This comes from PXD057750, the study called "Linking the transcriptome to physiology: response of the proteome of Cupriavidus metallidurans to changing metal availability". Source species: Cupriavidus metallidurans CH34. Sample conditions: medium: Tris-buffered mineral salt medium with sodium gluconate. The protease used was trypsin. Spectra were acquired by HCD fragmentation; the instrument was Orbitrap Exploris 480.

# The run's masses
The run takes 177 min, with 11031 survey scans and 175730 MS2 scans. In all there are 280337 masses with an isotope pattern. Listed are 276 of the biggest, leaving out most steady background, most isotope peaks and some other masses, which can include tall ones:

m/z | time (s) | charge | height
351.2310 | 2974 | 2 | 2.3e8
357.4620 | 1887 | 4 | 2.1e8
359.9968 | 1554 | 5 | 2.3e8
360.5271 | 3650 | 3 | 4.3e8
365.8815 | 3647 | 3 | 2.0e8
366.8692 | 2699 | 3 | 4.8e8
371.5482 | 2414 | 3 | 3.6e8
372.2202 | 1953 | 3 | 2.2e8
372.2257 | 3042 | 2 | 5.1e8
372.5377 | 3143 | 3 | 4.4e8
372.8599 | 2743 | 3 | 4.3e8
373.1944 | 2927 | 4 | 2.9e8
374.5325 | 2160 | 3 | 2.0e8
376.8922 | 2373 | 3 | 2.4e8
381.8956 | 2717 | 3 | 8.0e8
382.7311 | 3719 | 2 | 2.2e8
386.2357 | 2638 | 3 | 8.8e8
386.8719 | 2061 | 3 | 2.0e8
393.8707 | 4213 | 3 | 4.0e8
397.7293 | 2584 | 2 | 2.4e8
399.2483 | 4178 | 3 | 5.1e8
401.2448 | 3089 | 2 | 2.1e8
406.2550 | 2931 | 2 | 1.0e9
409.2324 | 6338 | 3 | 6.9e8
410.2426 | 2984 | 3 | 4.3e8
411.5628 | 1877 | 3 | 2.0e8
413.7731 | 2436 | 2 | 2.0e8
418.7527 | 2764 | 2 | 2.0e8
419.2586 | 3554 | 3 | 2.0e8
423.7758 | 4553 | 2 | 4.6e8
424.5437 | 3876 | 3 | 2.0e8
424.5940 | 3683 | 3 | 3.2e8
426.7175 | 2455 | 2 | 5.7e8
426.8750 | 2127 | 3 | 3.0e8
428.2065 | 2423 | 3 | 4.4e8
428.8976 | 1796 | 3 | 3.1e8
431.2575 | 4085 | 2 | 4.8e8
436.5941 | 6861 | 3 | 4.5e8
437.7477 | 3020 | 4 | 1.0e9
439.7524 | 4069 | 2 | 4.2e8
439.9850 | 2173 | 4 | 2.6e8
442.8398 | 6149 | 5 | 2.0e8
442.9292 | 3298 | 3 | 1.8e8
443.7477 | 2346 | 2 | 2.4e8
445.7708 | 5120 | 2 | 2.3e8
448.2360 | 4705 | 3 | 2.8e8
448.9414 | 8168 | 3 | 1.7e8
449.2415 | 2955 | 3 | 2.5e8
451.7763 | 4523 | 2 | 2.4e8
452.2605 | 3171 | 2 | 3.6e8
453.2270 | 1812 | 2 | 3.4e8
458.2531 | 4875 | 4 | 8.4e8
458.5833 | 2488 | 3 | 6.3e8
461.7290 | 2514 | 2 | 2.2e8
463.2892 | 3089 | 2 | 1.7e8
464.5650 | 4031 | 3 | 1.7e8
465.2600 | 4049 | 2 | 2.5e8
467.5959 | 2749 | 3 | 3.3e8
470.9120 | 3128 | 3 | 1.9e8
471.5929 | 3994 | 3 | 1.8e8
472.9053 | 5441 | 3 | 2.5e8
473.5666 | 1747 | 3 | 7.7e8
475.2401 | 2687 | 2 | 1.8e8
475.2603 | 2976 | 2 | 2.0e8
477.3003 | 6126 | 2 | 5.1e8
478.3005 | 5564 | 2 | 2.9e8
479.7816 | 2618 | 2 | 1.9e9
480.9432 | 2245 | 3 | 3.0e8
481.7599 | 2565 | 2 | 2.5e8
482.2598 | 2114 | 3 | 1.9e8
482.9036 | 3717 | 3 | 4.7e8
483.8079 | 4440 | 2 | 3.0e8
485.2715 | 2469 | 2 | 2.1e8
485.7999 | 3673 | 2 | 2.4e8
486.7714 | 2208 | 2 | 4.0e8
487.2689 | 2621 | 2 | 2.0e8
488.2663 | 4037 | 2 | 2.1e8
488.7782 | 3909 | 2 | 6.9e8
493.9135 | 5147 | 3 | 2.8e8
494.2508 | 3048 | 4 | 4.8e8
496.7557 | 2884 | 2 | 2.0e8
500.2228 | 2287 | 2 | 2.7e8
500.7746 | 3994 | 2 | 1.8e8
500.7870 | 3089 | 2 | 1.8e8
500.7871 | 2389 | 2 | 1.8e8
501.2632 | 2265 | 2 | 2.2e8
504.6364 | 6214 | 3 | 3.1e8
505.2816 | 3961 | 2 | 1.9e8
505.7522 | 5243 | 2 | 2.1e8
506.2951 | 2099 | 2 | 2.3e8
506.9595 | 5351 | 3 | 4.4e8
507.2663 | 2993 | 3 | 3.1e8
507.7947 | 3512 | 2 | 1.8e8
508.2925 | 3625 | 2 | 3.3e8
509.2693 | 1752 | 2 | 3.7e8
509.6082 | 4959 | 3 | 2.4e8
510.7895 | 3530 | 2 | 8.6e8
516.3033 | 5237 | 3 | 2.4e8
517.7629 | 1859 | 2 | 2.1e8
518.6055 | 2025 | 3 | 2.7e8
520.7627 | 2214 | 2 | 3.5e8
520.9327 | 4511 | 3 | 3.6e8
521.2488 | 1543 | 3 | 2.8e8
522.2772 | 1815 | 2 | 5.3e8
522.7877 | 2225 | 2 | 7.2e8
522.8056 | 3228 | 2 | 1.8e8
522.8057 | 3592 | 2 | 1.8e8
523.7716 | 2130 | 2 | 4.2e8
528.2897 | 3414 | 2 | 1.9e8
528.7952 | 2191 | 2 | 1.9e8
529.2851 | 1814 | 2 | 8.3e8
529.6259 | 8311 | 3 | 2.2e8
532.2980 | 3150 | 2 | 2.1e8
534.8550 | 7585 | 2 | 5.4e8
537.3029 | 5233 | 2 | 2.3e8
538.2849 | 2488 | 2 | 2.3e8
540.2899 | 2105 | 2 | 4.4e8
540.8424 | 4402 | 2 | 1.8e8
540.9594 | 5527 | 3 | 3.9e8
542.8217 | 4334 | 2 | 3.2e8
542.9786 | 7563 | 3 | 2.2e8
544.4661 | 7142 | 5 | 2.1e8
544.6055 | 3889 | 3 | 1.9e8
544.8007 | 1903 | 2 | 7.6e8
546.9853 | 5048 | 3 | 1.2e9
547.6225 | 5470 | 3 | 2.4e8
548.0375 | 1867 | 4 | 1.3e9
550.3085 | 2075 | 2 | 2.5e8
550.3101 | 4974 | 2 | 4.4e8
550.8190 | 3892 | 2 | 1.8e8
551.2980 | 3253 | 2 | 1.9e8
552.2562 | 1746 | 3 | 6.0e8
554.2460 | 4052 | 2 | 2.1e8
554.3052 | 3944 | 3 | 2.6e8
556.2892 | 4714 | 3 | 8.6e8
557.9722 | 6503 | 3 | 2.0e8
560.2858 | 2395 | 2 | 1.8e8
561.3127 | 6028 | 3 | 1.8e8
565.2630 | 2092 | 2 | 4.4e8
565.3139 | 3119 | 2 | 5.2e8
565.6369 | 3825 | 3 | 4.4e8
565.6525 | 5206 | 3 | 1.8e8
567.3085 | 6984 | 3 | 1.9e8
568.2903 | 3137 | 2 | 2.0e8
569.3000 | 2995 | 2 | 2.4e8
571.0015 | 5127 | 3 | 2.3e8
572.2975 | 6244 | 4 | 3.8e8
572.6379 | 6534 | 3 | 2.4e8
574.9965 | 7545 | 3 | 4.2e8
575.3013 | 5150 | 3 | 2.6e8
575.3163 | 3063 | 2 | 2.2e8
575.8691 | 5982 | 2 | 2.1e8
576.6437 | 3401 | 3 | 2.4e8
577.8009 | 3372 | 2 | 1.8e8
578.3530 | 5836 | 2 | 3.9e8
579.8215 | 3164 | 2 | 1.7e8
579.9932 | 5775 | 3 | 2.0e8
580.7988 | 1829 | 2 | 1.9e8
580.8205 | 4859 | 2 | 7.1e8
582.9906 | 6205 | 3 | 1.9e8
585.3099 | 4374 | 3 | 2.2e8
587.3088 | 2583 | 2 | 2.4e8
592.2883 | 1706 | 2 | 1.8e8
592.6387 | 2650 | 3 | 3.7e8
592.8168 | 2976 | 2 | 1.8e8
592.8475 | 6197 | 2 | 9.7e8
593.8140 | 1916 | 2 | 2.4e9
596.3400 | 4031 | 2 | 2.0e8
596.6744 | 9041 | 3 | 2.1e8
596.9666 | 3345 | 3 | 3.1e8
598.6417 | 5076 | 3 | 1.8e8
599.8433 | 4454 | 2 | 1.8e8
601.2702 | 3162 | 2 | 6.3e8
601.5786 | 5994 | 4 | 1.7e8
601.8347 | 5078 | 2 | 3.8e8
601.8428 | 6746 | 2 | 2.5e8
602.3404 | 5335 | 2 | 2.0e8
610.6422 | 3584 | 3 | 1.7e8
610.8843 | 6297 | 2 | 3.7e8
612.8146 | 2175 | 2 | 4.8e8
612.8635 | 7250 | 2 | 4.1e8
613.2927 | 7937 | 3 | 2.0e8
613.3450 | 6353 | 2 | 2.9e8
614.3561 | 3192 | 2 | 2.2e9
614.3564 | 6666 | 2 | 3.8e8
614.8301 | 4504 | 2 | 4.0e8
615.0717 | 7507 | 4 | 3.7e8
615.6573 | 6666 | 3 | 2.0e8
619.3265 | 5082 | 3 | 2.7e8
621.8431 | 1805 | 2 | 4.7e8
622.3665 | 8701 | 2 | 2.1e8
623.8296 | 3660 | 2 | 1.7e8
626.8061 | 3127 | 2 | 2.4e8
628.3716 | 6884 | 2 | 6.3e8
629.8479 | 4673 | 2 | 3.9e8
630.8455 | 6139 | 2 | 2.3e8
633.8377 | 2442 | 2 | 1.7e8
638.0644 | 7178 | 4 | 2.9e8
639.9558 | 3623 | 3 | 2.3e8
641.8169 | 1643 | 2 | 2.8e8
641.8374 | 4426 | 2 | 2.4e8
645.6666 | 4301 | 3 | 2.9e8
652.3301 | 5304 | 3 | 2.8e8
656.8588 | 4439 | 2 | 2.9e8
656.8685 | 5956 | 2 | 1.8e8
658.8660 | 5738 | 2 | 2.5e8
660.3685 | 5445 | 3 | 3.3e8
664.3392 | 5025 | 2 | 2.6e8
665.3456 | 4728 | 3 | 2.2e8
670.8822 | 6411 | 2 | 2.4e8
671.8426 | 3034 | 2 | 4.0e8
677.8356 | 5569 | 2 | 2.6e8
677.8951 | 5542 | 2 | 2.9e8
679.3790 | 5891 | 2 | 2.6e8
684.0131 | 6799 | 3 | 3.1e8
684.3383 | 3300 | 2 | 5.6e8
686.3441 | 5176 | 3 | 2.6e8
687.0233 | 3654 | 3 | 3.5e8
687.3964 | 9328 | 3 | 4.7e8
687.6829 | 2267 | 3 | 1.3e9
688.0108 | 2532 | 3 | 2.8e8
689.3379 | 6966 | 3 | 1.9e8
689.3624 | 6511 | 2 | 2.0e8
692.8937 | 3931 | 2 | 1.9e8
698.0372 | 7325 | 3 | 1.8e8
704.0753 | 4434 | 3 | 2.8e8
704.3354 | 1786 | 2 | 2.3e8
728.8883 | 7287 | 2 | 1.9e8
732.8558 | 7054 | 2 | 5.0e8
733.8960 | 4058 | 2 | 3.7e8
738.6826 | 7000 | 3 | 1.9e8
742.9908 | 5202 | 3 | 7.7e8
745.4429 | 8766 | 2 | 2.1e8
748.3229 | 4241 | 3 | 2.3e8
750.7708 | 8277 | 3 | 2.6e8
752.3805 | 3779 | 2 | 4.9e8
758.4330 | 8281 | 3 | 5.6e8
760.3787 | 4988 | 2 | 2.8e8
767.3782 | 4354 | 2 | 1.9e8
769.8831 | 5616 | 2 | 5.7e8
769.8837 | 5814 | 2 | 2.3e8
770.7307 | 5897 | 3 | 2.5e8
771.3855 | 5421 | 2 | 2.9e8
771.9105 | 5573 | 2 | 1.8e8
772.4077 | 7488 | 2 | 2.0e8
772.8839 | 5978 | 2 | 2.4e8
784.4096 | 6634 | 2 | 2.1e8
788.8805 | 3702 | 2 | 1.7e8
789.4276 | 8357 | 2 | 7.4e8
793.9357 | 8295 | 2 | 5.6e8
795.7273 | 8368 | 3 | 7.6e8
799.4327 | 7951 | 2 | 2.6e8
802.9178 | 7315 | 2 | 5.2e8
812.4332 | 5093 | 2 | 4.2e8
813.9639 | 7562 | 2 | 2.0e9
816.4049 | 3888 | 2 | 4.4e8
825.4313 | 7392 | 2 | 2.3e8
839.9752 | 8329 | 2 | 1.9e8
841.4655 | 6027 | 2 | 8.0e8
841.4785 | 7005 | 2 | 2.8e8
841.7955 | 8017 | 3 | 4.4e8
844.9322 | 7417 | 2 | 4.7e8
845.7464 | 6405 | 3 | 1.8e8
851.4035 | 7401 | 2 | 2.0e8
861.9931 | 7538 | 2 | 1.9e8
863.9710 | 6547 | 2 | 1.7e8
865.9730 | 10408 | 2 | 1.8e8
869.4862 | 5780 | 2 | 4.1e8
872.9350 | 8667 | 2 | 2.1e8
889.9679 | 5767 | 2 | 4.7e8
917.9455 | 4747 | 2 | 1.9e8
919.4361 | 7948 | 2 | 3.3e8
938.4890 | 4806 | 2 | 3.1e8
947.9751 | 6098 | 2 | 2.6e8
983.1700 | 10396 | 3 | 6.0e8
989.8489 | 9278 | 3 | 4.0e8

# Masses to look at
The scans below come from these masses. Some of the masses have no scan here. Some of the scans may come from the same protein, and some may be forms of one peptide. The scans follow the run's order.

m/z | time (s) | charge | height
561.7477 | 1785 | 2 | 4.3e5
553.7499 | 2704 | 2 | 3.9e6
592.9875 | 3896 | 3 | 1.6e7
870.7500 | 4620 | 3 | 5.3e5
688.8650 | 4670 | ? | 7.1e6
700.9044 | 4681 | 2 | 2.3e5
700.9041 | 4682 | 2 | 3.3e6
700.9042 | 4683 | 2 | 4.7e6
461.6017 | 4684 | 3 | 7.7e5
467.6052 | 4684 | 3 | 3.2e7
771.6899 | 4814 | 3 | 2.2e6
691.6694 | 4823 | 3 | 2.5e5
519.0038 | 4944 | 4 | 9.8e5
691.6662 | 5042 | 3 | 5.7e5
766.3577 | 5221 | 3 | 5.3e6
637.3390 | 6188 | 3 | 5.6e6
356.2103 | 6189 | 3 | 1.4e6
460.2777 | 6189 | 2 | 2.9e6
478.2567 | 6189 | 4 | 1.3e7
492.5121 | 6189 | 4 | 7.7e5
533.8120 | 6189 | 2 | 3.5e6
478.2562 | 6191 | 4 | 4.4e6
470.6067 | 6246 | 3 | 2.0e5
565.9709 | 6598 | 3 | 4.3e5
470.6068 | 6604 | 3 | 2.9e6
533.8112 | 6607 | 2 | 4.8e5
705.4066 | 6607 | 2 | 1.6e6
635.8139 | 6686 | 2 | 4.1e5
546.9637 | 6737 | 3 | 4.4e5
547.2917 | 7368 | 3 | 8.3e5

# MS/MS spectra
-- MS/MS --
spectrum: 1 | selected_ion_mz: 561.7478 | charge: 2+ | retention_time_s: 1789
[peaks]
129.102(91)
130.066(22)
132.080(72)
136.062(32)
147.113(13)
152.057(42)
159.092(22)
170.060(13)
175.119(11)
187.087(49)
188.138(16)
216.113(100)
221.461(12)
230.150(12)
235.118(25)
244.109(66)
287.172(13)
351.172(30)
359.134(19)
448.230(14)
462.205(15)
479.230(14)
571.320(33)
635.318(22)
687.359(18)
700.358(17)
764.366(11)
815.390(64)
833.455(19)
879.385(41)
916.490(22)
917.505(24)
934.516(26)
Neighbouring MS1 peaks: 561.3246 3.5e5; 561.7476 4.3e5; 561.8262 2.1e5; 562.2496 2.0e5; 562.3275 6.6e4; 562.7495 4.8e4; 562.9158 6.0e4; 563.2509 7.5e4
Peak labels: 216.113: a2, 129.102: y1-H2O, 244.109: b2, 815.390: y8-CH4SO, 879.385: y8, 571.320: y6-CH4SO, 351.172: y3, 635.318: y6, 159.092: immonium W, 359.134: b3, 462.205: y4-NH3, 479.230: y4, 147.113: y1, 287.172: y3-CH4SO, 230.150: y2-CH4SO, 764.366: y7
ID: GWDEGVQGM[Oxidation]K
Confidence in the match: high
Protein: Peptidyl-prolyl cis-trans isomerase (fbp, Q1LQ78)

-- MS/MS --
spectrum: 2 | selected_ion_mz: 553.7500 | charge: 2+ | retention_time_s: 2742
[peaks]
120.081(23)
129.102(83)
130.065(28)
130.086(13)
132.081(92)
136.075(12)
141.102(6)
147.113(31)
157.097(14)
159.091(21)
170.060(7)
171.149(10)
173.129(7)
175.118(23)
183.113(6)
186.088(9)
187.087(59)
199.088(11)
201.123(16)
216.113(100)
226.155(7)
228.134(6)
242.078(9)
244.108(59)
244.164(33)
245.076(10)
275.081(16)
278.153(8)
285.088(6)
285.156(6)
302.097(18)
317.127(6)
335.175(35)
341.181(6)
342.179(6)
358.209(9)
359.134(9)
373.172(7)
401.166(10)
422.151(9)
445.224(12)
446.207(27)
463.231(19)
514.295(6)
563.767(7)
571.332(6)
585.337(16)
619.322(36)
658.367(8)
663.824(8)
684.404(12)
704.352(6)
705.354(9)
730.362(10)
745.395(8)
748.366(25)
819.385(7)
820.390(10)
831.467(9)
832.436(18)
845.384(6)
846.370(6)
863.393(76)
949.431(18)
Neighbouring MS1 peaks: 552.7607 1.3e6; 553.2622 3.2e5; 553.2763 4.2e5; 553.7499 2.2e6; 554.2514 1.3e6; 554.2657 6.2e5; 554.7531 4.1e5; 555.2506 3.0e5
Against scan 1, the neutral mass is about 16.00 Da lighter. The peaks in common include that scan's b2, b3 and y1. Moved by the same mass: that scan's y3 to 335.175, y4 to 463.231, y6 to 619.322, y7 to 748.366, y8 to 863.393.
Peak labels: 216.113: a2, 129.102: y1-H2O, 863.393: y8, 244.108: b2, 619.322: y6, 335.175: y3, 147.113: y1, 446.207: y4-NH3, 748.366: y7, 159.091: immonium W, 463.231: y4, 302.097: int. DEG, 130.086: y1-NH3, 445.224: y4-H2O, 401.166: int. DEGV, 359.134: b3, 278.153: y2, 285.156: int. GVQ, 342.179: int. GVQG, 846.370: y8-NH3, 317.127: int. QGM, 845.384: y8-H2O
ID: GWDEGVQGMK
Confidence in the match: high
Protein: Peptidyl-prolyl cis-trans isomerase (fbp, Q1LQ78)
Likely co-fragmented peptide: NC[Carbamidomethyl]FVAGVNPK [z=2] - 244.164: y2, 275.081: b2, 358.209: y3, 422.151: b3, 514.295: y5, 585.337: y6, 684.404: y7, 831.467: y8

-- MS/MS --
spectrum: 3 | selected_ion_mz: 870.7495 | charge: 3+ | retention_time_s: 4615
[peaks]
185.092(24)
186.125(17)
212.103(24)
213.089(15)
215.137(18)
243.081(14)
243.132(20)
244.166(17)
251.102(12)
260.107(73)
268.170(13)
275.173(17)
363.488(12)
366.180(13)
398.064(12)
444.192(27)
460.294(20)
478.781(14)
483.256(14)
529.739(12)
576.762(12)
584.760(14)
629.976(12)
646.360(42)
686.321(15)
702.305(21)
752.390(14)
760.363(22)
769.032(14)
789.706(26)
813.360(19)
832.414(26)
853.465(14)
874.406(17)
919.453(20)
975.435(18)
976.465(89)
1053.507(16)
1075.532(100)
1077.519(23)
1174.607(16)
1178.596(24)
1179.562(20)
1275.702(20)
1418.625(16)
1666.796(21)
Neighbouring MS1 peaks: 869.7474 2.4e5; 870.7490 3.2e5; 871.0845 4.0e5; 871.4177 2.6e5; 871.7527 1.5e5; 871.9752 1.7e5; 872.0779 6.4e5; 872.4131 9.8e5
Peak labels: 1075.532: y11, 976.465: y10, 260.107: b2, 444.192: b4-H2O, 832.414: y8, 185.092: int. PS, 760.363: y15(2+), 1666.796: y16, 919.453: y9, 460.294: y4, 186.125: y2-H2O, 275.173: y3, 1418.625: b13-H2O, 1174.607: y12, 243.081: b2-NH3, 483.256: int. PSGLQ
ID: MQTTPSGLQFEDTVVGSGDEAK[Carbamidomethyl]AGK
Confidence in the match: very low
Protein: Peptidyl-prolyl cis-trans isomerase (fbp, Q1LQ78), if the peptide is right

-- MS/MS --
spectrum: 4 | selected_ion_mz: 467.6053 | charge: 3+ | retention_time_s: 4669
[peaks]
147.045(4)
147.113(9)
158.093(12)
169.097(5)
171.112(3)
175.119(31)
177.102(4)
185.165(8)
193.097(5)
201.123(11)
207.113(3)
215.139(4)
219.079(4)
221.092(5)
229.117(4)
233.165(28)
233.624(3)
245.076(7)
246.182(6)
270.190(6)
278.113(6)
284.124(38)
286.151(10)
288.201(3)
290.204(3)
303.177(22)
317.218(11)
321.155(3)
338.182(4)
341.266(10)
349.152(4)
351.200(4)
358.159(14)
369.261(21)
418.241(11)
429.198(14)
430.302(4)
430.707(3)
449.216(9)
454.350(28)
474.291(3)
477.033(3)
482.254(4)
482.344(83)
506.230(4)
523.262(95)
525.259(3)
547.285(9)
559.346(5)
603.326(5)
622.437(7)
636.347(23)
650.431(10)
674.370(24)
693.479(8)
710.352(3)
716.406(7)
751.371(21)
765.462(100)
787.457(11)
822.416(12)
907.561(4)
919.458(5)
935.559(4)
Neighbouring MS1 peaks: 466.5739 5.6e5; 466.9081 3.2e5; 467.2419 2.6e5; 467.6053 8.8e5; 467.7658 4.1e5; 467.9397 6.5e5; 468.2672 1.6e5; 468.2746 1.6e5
Peak labels: 765.462: b7, 523.262: y5, 482.344: b4, 284.124: int. PAD, 175.119: y1, 454.350: a4, 233.165: b4-NH3(2+), 636.347: y6, 303.177: y3, 369.261: b3, 751.371: y7, 158.093: y1-NH3, 822.416: y8, 201.123: int. DL-CO, 341.266: a3, 650.431: b6, 286.151: y3-NH3, 449.216: y4-NH3, 622.437: a6, 278.113: int. GYG, 270.190: b2, 169.097: int. PA, 193.097: int. GY-CO, 221.092: int. GY, 919.458: y9, 349.152: int. GYGA, 935.559: b9, 506.230: y5-NH3, 229.117: int. DL, 233.624: y4(2+), 290.204: b5(2+), 171.112: int. LG
ID: RLVIPADLGYGAR
Confidence in the match: high
Protein: Peptidyl-prolyl cis-trans isomerase (fbp, Q1LQ78)

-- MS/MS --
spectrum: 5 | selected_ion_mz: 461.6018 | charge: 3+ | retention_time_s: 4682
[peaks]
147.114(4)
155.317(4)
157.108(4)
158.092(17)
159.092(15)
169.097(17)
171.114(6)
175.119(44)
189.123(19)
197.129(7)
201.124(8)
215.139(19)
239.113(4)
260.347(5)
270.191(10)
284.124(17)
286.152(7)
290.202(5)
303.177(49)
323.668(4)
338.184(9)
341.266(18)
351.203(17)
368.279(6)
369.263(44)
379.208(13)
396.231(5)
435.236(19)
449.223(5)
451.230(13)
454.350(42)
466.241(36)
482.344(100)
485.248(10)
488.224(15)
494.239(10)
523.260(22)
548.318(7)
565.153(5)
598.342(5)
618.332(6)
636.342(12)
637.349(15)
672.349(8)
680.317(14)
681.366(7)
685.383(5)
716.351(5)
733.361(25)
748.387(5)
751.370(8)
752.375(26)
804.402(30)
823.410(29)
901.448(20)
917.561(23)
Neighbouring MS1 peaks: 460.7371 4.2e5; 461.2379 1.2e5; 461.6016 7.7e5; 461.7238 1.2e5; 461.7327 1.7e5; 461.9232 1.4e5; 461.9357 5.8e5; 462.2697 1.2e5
Against scan 4, this peptide measures about 18.01 Da lighter. Shared peaks include scan 4's b2, b3, b4, b5(2+), y1, y3, y5 and y6. Moved by the same mass: scan 4's b9 to 917.561, y7 to 733.361, y8 to 804.402, y9 to 901.448.
Peak labels: 482.344: b4, 303.177: y3, 369.263: b3, 175.119: y1, 454.350: a4, 466.241: y4, 804.402: y8, 733.361: y7, 917.561: b9, 523.260: y5, 901.448: y9, 341.266: a3, 169.097: int. PA, 158.092: y1-NH3, 451.230: y9(2+), 636.342: y6, 270.191: b2, 286.152: y3-NH3, 171.114: int. LG, 290.202: b5(2+), 157.108: y1-H2O
ID: RLVIPAD[Dehydrated]LGYGAR
Confidence in the match: fairly high
Protein: Peptidyl-prolyl cis-trans isomerase (fbp, Q1LQ78)

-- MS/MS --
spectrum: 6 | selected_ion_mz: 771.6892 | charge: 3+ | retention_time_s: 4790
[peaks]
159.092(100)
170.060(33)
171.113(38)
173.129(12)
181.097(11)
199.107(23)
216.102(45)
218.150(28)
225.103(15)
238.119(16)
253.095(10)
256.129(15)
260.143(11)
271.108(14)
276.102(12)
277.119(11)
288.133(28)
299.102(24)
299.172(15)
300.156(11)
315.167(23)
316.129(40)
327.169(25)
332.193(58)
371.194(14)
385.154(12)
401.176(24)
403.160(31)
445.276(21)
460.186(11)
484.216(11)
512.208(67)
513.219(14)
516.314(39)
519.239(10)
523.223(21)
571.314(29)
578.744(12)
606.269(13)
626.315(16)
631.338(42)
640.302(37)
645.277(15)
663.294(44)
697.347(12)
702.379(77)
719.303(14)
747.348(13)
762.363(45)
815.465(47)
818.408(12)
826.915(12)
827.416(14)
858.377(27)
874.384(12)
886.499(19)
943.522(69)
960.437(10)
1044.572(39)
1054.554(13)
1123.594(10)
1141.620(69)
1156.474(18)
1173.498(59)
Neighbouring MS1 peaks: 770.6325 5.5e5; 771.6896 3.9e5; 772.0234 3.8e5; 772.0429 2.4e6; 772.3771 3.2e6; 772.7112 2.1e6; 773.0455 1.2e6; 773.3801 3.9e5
Peak labels: 762.363: y8, 663.294: y7, 218.150: y2, 645.277: y7-H2O, 719.303: b7, 606.269: y6, 276.102: b2, 460.186: b4-H2O, 519.239: y5, 960.437: b9
ID: M[Oxidation]QTTPSGLQFEDTVVGSGDEAK
Confidence in the match: fairly high
Protein: Peptidyl-prolyl cis-trans isomerase (fbp, Q1LQ78)

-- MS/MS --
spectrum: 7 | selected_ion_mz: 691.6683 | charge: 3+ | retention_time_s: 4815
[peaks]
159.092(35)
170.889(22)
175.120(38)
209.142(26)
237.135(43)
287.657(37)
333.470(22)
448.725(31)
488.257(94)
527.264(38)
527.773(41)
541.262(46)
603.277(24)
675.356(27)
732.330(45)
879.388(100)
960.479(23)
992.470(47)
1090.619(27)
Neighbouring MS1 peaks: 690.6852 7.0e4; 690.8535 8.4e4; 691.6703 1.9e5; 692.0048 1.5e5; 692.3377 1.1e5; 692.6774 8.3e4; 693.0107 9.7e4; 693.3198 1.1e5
Peak labels: 879.388: y8, 488.257: y5, 992.470: y9, 541.262: b9(2+), 732.330: y7, 237.135: b2, 175.120: y1, 287.657: b5(2+), 159.092: immonium W, 209.142: a2, 603.277: y6
ID: HVTVHYTGWLFEN[Deamidated]GQAGR
Confidence in the match: fairly high
Protein: Peptidyl-prolyl cis-trans isomerase (fbp, Q1LQ78)

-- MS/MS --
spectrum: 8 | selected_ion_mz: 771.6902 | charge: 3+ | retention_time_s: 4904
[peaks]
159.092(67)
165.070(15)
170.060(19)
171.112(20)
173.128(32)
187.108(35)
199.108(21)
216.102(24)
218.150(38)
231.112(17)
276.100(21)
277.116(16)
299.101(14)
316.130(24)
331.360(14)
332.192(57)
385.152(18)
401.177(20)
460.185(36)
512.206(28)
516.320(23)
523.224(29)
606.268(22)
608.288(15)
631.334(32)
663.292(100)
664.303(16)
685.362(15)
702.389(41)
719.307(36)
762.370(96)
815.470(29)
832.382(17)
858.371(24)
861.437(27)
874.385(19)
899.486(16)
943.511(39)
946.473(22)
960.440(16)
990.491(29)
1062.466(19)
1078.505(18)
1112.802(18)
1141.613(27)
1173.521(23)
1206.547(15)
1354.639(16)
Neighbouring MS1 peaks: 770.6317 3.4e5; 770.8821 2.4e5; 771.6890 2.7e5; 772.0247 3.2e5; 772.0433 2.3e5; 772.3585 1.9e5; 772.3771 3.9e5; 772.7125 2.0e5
The same precursor as scan 6, but 2 min later. Shared peaks include that scan's b2, b7, b9, y2, y6, y7 and y8.
Peak labels: 663.292: y7, 762.370: y8, 218.150: y2, 460.185: b4-H2O, 719.307: b7, 861.437: y9, 606.268: y6, 276.100: b2, 832.382: b8, 960.440: b9, 1206.547: y12
ID: M[Oxidation]QTTPSGLQFEDTVVGSGDEAK
Confidence in the match: fairly high
Protein: Peptidyl-prolyl cis-trans isomerase (fbp, Q1LQ78)

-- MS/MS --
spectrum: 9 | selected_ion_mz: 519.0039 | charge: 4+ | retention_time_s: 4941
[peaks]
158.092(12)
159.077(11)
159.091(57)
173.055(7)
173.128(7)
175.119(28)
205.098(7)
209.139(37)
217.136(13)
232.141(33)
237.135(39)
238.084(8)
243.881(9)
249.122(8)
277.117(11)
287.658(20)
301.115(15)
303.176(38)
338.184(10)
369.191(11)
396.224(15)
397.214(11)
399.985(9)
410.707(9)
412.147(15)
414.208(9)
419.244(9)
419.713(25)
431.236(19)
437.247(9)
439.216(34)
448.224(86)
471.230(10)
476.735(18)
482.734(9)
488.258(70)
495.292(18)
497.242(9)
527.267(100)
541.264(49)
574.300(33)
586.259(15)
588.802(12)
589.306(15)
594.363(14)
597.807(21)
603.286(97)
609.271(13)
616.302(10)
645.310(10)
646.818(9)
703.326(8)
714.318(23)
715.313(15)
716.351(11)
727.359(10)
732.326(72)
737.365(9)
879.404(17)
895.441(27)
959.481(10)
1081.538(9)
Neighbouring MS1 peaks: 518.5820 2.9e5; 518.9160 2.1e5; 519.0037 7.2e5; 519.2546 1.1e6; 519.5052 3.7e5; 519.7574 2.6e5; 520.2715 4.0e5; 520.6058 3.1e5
The same neutral mass as scan 7, at another charge, but 2 min later. Recurring here: that scan's b2, b5(2+), b9(2+), y1, y5, y6, y7 and y8.
Peak labels: 603.286: y6, 448.224: b8(2+), 732.326: y7, 488.258: y5, 159.091: immonium W, 541.264: b9(2+), 237.135: b2, 303.176: y3, 209.139: a2, 439.216: b8-H2O(2+), 232.141: y2, 175.119: y1, 895.441: b8, 419.713: b7(2+), 714.318: y7-H2O, 597.807: b10(2+), 287.658: b5(2+), 431.236: y4, 879.404: y8, 586.259: y6-NH3, 589.306: b10-H2O(2+) isotope, 301.115: int. N[Deamidated]GQ, 158.092: y1-NH3, 588.802: b10-H2O(2+), 369.191: b6(2+), 277.117: int. FE, 159.077: int. TG, 471.230: y5-NH3, 338.184: b3, 737.365: b6, 414.208: y4-NH3, 410.707: b7-H2O(2+), 419.244: b4-H2O, 437.247: b4, 249.122: int. FE-CO, 173.055: int. N[Deamidated]G
ID: HVTVHYTGWLFEN[Deamidated]GQAGR
Confidence in the match: high
Protein: Peptidyl-prolyl cis-trans isomerase (fbp, Q1LQ78)

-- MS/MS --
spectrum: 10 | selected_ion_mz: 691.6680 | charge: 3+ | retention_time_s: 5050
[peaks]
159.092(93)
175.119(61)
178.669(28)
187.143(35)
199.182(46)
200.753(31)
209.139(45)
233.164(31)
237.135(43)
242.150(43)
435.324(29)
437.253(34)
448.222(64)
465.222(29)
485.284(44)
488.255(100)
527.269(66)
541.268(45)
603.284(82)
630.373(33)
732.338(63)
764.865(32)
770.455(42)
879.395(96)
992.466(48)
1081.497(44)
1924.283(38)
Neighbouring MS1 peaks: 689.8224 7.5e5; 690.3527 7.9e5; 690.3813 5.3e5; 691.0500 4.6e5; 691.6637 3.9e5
Same precursor as scan 7, but 4 min later. Shared peaks include scan 7's b2, b9(2+), y1, y5, y6, y7, y8 and y9.
Peak labels: 488.255: y5, 879.395: y8, 159.092: immonium W, 603.284: y6, 448.222: b8(2+), 732.338: y7, 175.119: y1, 992.466: y9, 541.268: b9(2+), 209.139: a2, 237.135: b2, 437.253: b4
ID: HVTVHYTGWLFEN[Deamidated]GQAGR
Confidence in the match: high
Protein: Peptidyl-prolyl cis-trans isomerase (fbp, Q1LQ78)

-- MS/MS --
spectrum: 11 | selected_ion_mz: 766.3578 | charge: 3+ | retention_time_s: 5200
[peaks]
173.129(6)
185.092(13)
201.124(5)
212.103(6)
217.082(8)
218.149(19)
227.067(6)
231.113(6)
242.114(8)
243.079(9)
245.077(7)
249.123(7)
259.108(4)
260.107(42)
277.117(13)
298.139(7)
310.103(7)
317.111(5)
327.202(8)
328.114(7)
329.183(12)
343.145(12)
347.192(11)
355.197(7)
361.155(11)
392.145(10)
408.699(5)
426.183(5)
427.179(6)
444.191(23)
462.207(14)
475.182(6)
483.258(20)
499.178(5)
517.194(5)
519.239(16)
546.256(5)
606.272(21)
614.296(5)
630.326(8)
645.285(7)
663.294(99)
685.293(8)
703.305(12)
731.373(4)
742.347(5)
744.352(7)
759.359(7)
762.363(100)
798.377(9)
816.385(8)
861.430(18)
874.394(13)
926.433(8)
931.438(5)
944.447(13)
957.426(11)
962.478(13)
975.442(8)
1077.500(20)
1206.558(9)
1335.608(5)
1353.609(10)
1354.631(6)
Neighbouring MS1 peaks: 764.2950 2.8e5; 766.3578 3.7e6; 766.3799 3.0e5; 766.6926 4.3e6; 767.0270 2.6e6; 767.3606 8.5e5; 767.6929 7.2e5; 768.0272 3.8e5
Relative to scan 6, this peptide measures about 15.99 Da lighter. Recurring here: scan 6's y2, y5, y6, y7 and y8. Moved by the same mass: scan 6's b2 to 260.107, b7 to 703.305, b9 to 944.447.
Peak labels: 762.363: y8, 663.294: y7, 260.107: b2, 444.191: b4-H2O, 606.272: y6, 483.258: int. PSGLQ, 1077.500: y11, 218.149: y2, 861.430: y9, 519.239: y5, 462.207: b4, 962.478: y10, 944.447: b9, 185.092: int. PS, 277.117: int. FE, 343.145: b3-H2O, 703.305: b7, 329.183: y3-H2O, 361.155: b3, 347.192: y3, 392.145: int. FED, 1353.609: y13, 1206.558: y12, 243.079: b2-NH3, 798.377: b8-H2O, 685.293: b7-H2O, 242.114: int. PSG, 816.385: b8, 630.326: int. PSGLQF, 926.433: b9-H2O, 217.082: int. DT, 245.077: int. ED, 645.285: y7-H2O, 249.123: int. FE-CO, 355.197: int. PSGL, 744.352: y8-H2O, 227.067: int. ED-H2O, 201.124: y2-NH3, 317.111: int. GSGD, 259.108: int. FE-H2O
ID: MQTTPSGLQFEDTVVGSGDEAK
Confidence in the match: high
Protein: Peptidyl-prolyl cis-trans isomerase (fbp, Q1LQ78)

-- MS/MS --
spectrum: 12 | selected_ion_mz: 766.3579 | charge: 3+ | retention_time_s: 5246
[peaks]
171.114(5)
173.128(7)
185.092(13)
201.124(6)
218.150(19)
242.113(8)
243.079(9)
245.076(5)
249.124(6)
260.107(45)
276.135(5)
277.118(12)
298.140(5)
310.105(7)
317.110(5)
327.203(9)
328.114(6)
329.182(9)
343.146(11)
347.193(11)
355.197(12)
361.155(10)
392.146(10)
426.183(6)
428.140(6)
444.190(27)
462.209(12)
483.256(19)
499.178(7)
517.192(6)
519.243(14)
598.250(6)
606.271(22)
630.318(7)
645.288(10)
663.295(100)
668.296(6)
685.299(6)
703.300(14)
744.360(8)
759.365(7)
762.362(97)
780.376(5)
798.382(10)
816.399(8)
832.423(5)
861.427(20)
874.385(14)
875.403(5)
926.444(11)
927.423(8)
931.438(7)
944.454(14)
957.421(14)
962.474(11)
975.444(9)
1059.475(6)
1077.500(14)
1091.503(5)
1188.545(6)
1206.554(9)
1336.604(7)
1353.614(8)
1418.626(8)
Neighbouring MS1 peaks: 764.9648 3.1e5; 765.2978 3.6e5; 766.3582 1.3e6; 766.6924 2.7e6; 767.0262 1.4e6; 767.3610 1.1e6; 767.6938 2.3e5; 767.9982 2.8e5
The same precursor as scan 11. The peaks in common include scan 11's y6, y7, y8, y9, y10, y11, y12 and y13.
Peak labels: 663.295: y7, 762.362: y8, 260.107: b2, 444.190: b4-H2O, 606.271: y6, 861.427: y9, 483.256: int. PSGLQ, 218.150: y2, 1077.500: y11, 519.243: y5, 944.454: b9, 703.300: b7, 185.092: int. PS, 355.197: int. PSGL, 462.209: b4, 277.118: int. FE, 347.193: y3, 926.444: b9-H2O, 962.474: y10, 343.146: b3-H2O, 645.288: y7-H2O, 392.146: int. FED, 361.155: b3, 798.382: b8-H2O, 1206.554: y12, 243.079: b2-NH3, 329.182: y3-H2O, 242.113: int. PSG, 927.423: b9-NH3, 816.399: b8, 1418.626: b13-H2O, 744.360: y8-H2O, 1353.614: y13, 1336.604: y13-NH3, 201.124: y2-NH3, 1059.475: y11-H2O, 668.296: y13-H2O(2+), 685.299: b7-H2O, 1188.545: y12-H2O, 249.124: int. FE-CO, 245.076: int. ED, 1091.503: b10, 171.114: int. GL, 276.135: int. QF, 317.110: int. GSGD
ID: MQTTPSGLQFEDTVVGSGDEAK
Confidence in the match: high
Protein: Peptidyl-prolyl cis-trans isomerase (fbp, Q1LQ78)

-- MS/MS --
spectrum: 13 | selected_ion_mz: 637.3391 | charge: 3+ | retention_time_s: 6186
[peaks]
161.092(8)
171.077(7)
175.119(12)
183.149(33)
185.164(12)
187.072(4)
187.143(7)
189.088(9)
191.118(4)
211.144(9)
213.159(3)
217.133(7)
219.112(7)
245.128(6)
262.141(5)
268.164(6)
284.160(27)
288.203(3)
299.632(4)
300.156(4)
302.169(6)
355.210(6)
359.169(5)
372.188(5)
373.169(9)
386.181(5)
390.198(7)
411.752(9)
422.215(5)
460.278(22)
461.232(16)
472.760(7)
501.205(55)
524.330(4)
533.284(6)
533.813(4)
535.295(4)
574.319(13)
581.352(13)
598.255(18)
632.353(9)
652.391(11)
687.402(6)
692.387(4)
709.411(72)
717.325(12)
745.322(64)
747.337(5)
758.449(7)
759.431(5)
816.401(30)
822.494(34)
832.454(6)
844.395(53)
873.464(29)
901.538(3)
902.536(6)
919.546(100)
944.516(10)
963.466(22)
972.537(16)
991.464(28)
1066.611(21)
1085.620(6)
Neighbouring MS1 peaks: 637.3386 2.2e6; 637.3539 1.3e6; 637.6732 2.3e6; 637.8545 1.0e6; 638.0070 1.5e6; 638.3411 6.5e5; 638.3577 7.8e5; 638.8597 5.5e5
Peak labels: 919.546: y9, 709.411: y7, 745.322: b6, 501.205: b4, 844.395: b7, 822.494: y8, 183.149: int. PL-CO, 816.401: a7, 991.464: b8, 963.466: a8, 460.278: y9(2+), 1066.611: y10, 598.255: b5, 581.352: y5, 175.119: y1, 185.164: int. VI-CO, 652.391: y6, 373.169: b6(2+), 411.752: y8(2+), 211.144: int. PL, 217.133: int. PF-CO, 268.164: int. PLG, 533.284: int. PLGAGH, 245.128: int. PF, 355.210: y7(2+), 386.181: b3, 524.330: y4, 533.813: y10(2+), 299.632: b5(2+), 692.387: y7-NH3, 213.159: int. VI, 288.203: y2
ID: DRNDPFVFPLGAGHVIR
Confidence in the match: high
Protein: Peptidyl-prolyl cis-trans isomerase (fbp, Q1LQ78)

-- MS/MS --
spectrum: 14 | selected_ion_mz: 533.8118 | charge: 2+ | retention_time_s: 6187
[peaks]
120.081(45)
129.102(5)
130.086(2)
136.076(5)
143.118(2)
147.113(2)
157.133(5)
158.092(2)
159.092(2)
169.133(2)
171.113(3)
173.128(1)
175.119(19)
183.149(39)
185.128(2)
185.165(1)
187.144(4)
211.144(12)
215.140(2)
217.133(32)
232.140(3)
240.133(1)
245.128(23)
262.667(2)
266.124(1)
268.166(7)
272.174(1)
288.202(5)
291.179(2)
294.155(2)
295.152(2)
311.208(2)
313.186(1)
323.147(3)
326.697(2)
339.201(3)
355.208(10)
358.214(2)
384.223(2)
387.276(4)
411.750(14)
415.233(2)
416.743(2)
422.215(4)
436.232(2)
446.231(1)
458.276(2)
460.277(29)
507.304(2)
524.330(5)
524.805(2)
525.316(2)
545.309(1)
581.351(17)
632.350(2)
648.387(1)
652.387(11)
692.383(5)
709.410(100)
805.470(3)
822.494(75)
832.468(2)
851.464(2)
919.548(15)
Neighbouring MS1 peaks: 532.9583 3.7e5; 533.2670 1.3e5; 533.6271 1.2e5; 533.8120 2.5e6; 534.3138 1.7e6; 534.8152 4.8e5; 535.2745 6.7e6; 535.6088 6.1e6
Against scan 13, this peptide measures about 843.39 Da lighter. The two peak together, so the shorter may have broken off the longer in the ion source. The peaks in common include that scan's y5, y6, y7, y7(2+), y8, y8(2+), y9 and y9(2+).
Peak labels: 709.410: y7, 822.494: y8, 120.081: immonium F, 183.149: int. PL-CO, 217.133: a2, 460.277: y9(2+), 245.128: b2, 175.119: y1, 581.351: y5, 919.548: y9, 411.750: y8(2+), 211.144: int. PL, 652.387: y6, 355.208: y7(2+), 268.166: int. PLG, 692.383: y7-NH3, 288.202: y2, 524.330: y4, 387.276: y3, 339.201: int. PLGA, 805.470: y8-NH3, 171.113: int. LG, 323.147: int. GAGH, 358.214: b3, 415.233: b4, 143.118: int. LG-CO, 291.179: y5(2+), 326.697: y6(2+), 158.092: y1-NH3, 524.805: precursor-H2O(2+), 294.155: int. GHV, 507.304: y4-NH3, 266.124: int. AGH
ID: FPLGAGHVIR
Confidence in the match: high
Protein: Peptidyl-prolyl cis-trans isomerase (fbp, Q1LQ78)

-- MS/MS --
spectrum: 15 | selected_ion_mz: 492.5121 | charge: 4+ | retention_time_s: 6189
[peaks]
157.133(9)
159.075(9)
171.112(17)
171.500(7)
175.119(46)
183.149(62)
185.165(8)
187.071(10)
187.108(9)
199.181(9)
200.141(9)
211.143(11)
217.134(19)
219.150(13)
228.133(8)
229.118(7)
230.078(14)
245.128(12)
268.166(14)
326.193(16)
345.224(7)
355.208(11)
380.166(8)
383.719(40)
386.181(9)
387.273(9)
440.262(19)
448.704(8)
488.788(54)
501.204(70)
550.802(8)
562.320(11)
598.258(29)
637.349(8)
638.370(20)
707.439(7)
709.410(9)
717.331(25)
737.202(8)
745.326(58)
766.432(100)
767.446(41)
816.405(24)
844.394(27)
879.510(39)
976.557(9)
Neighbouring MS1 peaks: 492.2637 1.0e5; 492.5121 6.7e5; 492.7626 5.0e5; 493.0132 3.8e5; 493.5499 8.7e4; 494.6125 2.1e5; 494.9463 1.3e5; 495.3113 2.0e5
Against scan 13, this peptide measures about 57.02 Da heavier. The peaks in common include that scan's b3, b4, b5, b6, b7 and y1. Moved by the same mass, divided by the ion's charge: that scan's y5 to 638.370, y6 to 709.410, y7 to 766.432, y7(2+) to 383.719, y8 to 879.510.
Peak labels: 766.432: y7, 501.204: b4, 183.149: int. PL-CO, 745.326: b6, 488.788: y9(2+), 175.119: y1, 383.719: y7(2+), 879.510: y8, 598.258: b5, 844.394: b7, 717.331: a6, 816.405: a7, 638.370: y5, 440.262: y8(2+), 217.134: int. PF-CO, 171.112: int. LG, 326.193: y9(3+), 230.078: int. ND, 268.166: int. PLG, 245.128: int. PF, 562.320: y10(2+), 211.143: int. PL, 355.208: y6(2+), 386.181: b3, 387.273: y3, 709.410: y6, 380.166: int. GAGH[Carbamidomethyl]
ID: DRNDPFVFPLGAGH[Carbamidomethyl]VIR
Confidence in the match: medium
Protein: Peptidyl-prolyl cis-trans isomerase (fbp, Q1LQ78), if the peptide is right

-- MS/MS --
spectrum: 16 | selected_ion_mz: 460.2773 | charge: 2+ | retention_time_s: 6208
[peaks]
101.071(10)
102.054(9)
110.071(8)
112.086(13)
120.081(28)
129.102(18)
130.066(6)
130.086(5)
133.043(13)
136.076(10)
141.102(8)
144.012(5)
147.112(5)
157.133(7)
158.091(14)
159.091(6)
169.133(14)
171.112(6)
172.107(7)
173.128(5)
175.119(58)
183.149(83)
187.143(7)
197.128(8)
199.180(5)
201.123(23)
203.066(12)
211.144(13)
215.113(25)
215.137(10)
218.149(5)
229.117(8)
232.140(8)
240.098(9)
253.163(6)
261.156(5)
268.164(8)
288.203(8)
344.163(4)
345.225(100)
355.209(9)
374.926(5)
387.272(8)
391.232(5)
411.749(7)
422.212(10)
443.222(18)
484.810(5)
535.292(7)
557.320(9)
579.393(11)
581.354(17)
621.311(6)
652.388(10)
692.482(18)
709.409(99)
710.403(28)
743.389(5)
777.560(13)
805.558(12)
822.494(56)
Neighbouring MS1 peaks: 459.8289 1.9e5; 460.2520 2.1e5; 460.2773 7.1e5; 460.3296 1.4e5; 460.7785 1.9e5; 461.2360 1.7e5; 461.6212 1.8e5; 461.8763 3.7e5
Relative to scan 14, this peptide measures about 147.07 Da lighter. The two peak together, so the shorter may have broken off the longer in the ion source. Shared peaks include scan 14's y2, y3, y5, y6, y7, y7(2+), y8 and y8(2+). Moved by the same mass: scan 14's b3 to 211.144 (b2 here), b4 to 268.164 (b3 here).
Peak labels: 709.409: y7, 183.149: a2, 175.119: y1, 822.494: y8, 581.354: y5, 158.091: y1-NH3, 211.144: b2, 112.086: immonium R-NH3, 652.388: y6, 355.209: y7(2+), 110.071: immonium H, 268.164: b3, 288.203: y2, 387.272: y3, 411.749: y8(2+), 171.112: int. LG
ID: PLGAGHVIR
Confidence in the match: high
Protein: Peptidyl-prolyl cis-trans isomerase (fbp, Q1LQ78)

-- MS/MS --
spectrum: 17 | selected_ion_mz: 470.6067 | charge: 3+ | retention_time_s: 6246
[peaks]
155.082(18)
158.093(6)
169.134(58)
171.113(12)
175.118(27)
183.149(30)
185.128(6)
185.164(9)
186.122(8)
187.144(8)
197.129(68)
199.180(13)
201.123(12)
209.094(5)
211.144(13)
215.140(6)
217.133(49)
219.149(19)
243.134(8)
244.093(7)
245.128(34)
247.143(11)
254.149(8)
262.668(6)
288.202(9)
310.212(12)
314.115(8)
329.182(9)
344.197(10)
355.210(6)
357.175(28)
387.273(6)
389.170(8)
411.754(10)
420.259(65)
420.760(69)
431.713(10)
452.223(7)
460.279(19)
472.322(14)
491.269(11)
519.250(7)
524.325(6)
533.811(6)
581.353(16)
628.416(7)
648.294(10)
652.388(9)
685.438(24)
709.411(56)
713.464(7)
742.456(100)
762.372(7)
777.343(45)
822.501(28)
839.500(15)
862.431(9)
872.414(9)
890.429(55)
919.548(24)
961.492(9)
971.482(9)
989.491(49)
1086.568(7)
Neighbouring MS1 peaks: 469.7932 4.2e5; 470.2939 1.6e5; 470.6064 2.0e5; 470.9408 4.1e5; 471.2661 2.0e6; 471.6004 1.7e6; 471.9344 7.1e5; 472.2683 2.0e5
Relative to scan 14, the neutral mass is about 343.19 Da heavier. The peaks in common include that scan's y5, y6, y7, y7(2+), y8, y8(2+), y9 and y9(2+).
Peak labels: 709.411: y7, 217.133: a2, 245.128: b2, 822.501: y8, 175.118: y1, 919.548: y9, 460.279: y9(2+), 581.353: y5, 491.269: b4, 344.197: b3, 411.754: y8(2+), 652.388: y6, 288.202: y2, 355.210: y7(2+), 387.273: y3, 524.325: y4, 533.811: y10(2+), 158.093: y1-NH3, 262.668: y4(2+)
ID: PFVFPLGAGHVIR
Confidence in the match: high
Protein: Peptidyl-prolyl cis-trans isomerase (fbp, Q1LQ78)

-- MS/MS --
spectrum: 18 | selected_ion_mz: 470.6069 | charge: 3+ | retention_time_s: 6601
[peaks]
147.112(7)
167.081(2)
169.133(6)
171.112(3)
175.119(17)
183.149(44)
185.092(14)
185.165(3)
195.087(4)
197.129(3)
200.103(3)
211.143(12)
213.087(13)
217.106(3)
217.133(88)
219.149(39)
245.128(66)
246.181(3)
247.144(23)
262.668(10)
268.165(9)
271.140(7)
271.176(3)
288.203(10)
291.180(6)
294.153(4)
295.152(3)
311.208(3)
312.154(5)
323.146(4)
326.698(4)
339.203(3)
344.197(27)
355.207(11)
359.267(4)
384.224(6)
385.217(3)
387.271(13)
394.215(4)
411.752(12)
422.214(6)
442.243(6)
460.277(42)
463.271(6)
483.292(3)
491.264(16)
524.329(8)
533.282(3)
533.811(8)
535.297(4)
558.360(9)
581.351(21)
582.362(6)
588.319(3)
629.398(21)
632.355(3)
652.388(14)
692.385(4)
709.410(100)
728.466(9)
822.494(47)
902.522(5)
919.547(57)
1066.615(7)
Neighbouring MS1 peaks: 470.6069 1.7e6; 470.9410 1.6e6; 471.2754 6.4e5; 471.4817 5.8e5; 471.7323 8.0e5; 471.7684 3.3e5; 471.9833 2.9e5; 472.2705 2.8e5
The same precursor as scan 17, but 6 min later. Recurring here: that scan's y6, y7, y7(2+), y8, y8(2+), y9, y9(2+) and y10(2+).
Peak labels: 709.410: y7, 217.133: a2, 245.128: b2, 919.547: y9, 822.494: y8, 183.149: int. PL-CO, 460.277: y9(2+), 219.149: int. FV-CO, 344.197: b3, 247.144: int. FV, 581.351: y5, 175.119: y1, 491.264: b4, 652.388: y6, 387.271: y3, 211.143: int. PL, 411.752: y8(2+), 355.207: y7(2+), 288.203: y2, 262.668: y4(2+), 268.165: int. PLG, 524.329: y4, 533.811: y10(2+), 1066.615: y10, 291.180: y5(2+), 463.271: a4, 902.522: y9-NH3, 323.146: int. GAGH, 195.087: int. GH, 294.153: int. GHV, 692.385: y7-NH3, 394.215: int. FVF, 326.698: y6(2+), 171.112: int. LG, 533.282: int. PLGAGH, 588.319: b5, 339.203: int. PLGA, 271.176: y2-NH3
ID: PFVFPLGAGHVIR
Confidence in the match: high
Protein: Peptidyl-prolyl cis-trans isomerase (fbp, Q1LQ78)

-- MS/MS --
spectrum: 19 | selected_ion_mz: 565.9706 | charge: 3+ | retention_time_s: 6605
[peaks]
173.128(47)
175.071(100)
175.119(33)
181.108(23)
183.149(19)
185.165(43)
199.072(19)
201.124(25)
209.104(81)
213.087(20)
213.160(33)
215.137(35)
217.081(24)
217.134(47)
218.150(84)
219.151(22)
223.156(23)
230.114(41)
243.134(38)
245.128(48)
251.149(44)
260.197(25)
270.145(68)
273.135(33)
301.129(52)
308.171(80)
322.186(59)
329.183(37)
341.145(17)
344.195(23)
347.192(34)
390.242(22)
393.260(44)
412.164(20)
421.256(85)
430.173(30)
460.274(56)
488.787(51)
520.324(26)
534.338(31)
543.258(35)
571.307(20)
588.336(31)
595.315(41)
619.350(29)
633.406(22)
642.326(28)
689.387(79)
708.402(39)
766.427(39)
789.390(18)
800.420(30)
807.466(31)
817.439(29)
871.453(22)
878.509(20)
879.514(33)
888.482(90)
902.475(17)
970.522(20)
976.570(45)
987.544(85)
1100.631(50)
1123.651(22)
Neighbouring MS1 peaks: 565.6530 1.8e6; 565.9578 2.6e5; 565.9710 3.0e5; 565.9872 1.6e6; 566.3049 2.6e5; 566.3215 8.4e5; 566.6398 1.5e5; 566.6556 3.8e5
Peak labels: 488.787: y9(2+), 976.570: y9, 766.427: y7, 175.119: y1, 879.514: y8
ID: NDPFVFPLGAGH[Carbamidomethyl]VIR
Confidence in the match: very low
Protein: Peptidyl-prolyl cis-trans isomerase (fbp, Q1LQ78), if the peptide is right

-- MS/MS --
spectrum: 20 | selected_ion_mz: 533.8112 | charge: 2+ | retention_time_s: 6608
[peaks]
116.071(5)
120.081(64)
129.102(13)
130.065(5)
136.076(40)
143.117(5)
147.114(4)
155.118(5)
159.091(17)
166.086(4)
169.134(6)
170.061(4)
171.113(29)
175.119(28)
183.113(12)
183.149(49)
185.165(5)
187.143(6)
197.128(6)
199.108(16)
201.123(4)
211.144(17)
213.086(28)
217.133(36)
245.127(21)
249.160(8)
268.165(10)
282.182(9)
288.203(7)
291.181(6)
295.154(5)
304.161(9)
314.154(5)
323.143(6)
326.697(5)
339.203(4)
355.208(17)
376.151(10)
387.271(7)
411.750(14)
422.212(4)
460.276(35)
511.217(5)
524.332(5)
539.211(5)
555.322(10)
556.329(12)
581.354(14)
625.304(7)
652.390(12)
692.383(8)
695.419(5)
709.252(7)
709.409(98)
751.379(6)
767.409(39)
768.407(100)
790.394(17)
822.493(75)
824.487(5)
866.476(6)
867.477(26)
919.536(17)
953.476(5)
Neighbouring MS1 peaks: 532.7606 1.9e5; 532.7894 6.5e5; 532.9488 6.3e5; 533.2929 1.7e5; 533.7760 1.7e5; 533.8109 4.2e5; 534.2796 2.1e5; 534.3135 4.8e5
Same precursor as scan 14, but 7 min later. The peaks in common include that scan's y6, y6(2+), y7, y7(2+), y8, y8(2+), y9 and y9(2+).
Peak labels: 709.409: y7, 822.493: y8, 120.081: immonium F, 183.149: int. PL-CO, 217.133: a2, 460.276: y9(2+), 171.113: int. LG, 175.119: y1, 245.127: b2, 211.144: int. PL, 355.208: y7(2+), 919.536: y9, 581.354: y5, 411.750: y8(2+), 652.390: y6, 268.165: int. PLG, 692.383: y7-NH3, 288.203: y2, 387.271: y3, 291.181: y5(2+), 323.143: int. GAGH, 143.117: int. LG-CO, 524.332: y4, 326.697: y6(2+), 339.203: int. PLGA
ID: FPLGAGHVIR
Confidence in the match: high
Protein: Peptidyl-prolyl cis-trans isomerase (fbp, Q1LQ78)

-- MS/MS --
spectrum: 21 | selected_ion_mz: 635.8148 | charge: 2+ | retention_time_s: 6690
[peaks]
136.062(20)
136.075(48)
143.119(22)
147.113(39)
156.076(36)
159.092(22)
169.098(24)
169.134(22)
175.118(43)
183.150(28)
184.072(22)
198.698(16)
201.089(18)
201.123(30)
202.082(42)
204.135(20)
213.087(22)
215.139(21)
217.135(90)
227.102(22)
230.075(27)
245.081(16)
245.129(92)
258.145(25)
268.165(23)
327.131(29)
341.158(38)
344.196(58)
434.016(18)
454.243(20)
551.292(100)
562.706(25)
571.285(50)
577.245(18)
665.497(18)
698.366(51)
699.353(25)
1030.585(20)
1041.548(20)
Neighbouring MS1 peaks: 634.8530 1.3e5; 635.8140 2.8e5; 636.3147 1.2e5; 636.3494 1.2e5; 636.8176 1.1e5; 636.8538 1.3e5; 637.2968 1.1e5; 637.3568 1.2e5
Peak labels: 551.292: y6, 344.196: int. PFV, 698.366: y7, 202.082: a2, 341.158: y4, 156.076: y1, 327.131: b3, 230.075: b2, 268.165: int. PLG, 1041.548: y10, 454.243: y5
ID: NDPFVFPLGAGH
Confidence in the match: high
Protein: Peptidyl-prolyl cis-trans isomerase (fbp, Q1LQ78)

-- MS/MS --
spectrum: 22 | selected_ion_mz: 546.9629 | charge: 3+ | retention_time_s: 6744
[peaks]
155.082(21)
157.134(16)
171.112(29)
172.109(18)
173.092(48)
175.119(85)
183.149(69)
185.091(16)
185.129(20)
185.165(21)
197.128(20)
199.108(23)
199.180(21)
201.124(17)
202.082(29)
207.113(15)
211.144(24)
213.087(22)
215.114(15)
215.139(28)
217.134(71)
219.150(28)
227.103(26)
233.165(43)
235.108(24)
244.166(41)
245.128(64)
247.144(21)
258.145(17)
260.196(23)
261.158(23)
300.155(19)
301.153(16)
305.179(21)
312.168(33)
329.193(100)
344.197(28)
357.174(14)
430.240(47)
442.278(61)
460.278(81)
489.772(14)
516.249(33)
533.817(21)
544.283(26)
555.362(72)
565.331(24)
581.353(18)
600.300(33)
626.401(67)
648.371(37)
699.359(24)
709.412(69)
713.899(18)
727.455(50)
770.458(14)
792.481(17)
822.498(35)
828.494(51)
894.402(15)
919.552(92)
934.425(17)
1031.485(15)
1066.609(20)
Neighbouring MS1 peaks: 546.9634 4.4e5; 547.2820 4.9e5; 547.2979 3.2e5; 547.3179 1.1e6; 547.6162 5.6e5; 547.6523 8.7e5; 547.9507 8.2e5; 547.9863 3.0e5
Against scan 18, the neutral mass is about 229.07 Da heavier. Shared peaks include scan 18's y1, y5, y7, y8, y9, y9(2+), y10 and y10(2+).
Peak labels: 919.552: y9, 175.119: y1, 460.278: y9(2+), 709.412: y7, 648.371: y12-NH3(2+), 822.498: y8, 202.082: a2, 344.197: int. PFV, 533.817: y10(2+), 1066.609: y10, 581.353: y5
ID: NDPFVFPLGAGHVIR
Confidence in the match: fairly high
Protein: Peptidyl-prolyl cis-trans isomerase (fbp, Q1LQ78)
Likely co-fragmented peptide: ATQADIVITTALIPGR [z=3] - 173.092: b2, 301.153: b3, 329.193: y3, 442.278: y4, 555.362: y5, 600.300: b6, 626.401: y6, 828.494: y8

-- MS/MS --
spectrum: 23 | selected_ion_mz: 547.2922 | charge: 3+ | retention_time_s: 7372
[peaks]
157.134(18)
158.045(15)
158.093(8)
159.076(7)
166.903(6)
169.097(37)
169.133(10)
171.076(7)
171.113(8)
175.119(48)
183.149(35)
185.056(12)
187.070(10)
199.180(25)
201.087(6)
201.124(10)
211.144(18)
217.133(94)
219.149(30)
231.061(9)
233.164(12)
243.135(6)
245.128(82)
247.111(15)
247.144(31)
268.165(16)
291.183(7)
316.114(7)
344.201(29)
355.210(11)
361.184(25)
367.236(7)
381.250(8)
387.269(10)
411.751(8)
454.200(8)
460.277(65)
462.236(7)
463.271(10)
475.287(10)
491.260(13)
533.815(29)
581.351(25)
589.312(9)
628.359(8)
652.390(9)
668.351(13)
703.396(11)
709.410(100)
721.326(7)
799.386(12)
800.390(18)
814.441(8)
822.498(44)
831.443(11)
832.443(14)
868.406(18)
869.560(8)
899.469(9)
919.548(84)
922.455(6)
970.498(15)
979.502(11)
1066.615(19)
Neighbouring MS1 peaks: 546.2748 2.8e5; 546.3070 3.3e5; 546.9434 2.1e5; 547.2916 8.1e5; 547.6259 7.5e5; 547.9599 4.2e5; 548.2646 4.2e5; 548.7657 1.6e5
Relative to scan 22, this peptide measures about 0.99 Da heavier. The peaks in common include that scan's y1, y5, y7, y8, y9, y9(2+), y10 and y10(2+).
Peak labels: 709.410: y7, 919.548: y9, 460.277: y9(2+), 175.119: y1, 822.498: y8, 533.815: y10(2+), 581.351: y5, 1066.615: y10, 268.165: int. PLG, 355.210: y7(2+), 387.269: y3, 231.061: b2, 652.390: y6, 158.093: y1-NH3, 411.751: y8(2+), 291.183: y5(2+), 721.326: b6
ID: N[Deamidated]DPFVFPLGAGHVIR
Confidence in the match: fairly high
Protein: Peptidyl-prolyl cis-trans isomerase (fbp, Q1LQ78)

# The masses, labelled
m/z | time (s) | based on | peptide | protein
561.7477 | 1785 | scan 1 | GWDEGVQGM[Oxidation]K | fbp
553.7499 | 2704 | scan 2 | GWDEGVQGMK | fbp
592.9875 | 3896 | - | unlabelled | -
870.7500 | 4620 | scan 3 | MQTTPSGLQFEDTVVGSGDEAK[Carbamidomethyl]AGK (only a guess) | fbp, if the peptide is right
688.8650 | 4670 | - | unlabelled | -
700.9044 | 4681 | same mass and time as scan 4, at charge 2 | RLVIPADLGYGAR | fbp
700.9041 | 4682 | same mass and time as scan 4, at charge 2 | RLVIPADLGYGAR | fbp
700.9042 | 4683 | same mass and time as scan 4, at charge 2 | RLVIPADLGYGAR | fbp
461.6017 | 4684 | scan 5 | RLVIPAD[Dehydrated]LGYGAR | fbp
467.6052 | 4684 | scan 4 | RLVIPADLGYGAR | fbp
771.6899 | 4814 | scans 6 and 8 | M[Oxidation]QTTPSGLQFEDTVVGSGDEAK | fbp
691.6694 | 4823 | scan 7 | HVTVHYTGWLFEN[Deamidated]GQAGR | fbp
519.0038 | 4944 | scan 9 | HVTVHYTGWLFEN[Deamidated]GQAGR | fbp
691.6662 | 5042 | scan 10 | HVTVHYTGWLFEN[Deamidated]GQAGR | fbp
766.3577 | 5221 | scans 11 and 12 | MQTTPSGLQFEDTVVGSGDEAK | fbp
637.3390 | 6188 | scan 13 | DRNDPFVFPLGAGHVIR | fbp
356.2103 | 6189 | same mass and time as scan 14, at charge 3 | FPLGAGHVIR | fbp
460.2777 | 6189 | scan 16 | PLGAGHVIR | fbp
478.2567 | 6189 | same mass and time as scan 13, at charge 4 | DRNDPFVFPLGAGHVIR | fbp
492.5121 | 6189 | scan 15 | DRNDPFVFPLGAGH[Carbamidomethyl]VIR (uncertain) | fbp, if the peptide is right
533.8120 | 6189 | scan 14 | FPLGAGHVIR | fbp
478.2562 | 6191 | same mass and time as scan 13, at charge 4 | DRNDPFVFPLGAGHVIR | fbp
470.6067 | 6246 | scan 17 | PFVFPLGAGHVIR | fbp
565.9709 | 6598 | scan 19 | NDPFVFPLGAGH[Carbamidomethyl]VIR (only a guess) | fbp, if the peptide is right
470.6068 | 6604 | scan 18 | PFVFPLGAGHVIR | fbp
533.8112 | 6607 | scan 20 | FPLGAGHVIR | fbp
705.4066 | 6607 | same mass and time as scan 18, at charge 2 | PFVFPLGAGHVIR | fbp
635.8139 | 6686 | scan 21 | NDPFVFPLGAGH | fbp
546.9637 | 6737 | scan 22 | NDPFVFPLGAGHVIR | fbp
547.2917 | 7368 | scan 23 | N[Deamidated]DPFVFPLGAGHVIR | fbp

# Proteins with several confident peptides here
- Scans 1, 2, 4, 5, 6, 7, 8, 9, 10, 11, 12, 13, 14, 16, 17, 18, 20, 21, 22 and 23: 10 peptides of Peptidyl-prolyl cis-trans isomerase (fbp, Q1LQ78). These scans cover residues 1-22, 26-43, 50-76 and 82-94 of its 115 residues. Scans 3, 15 and 19 may belong here too.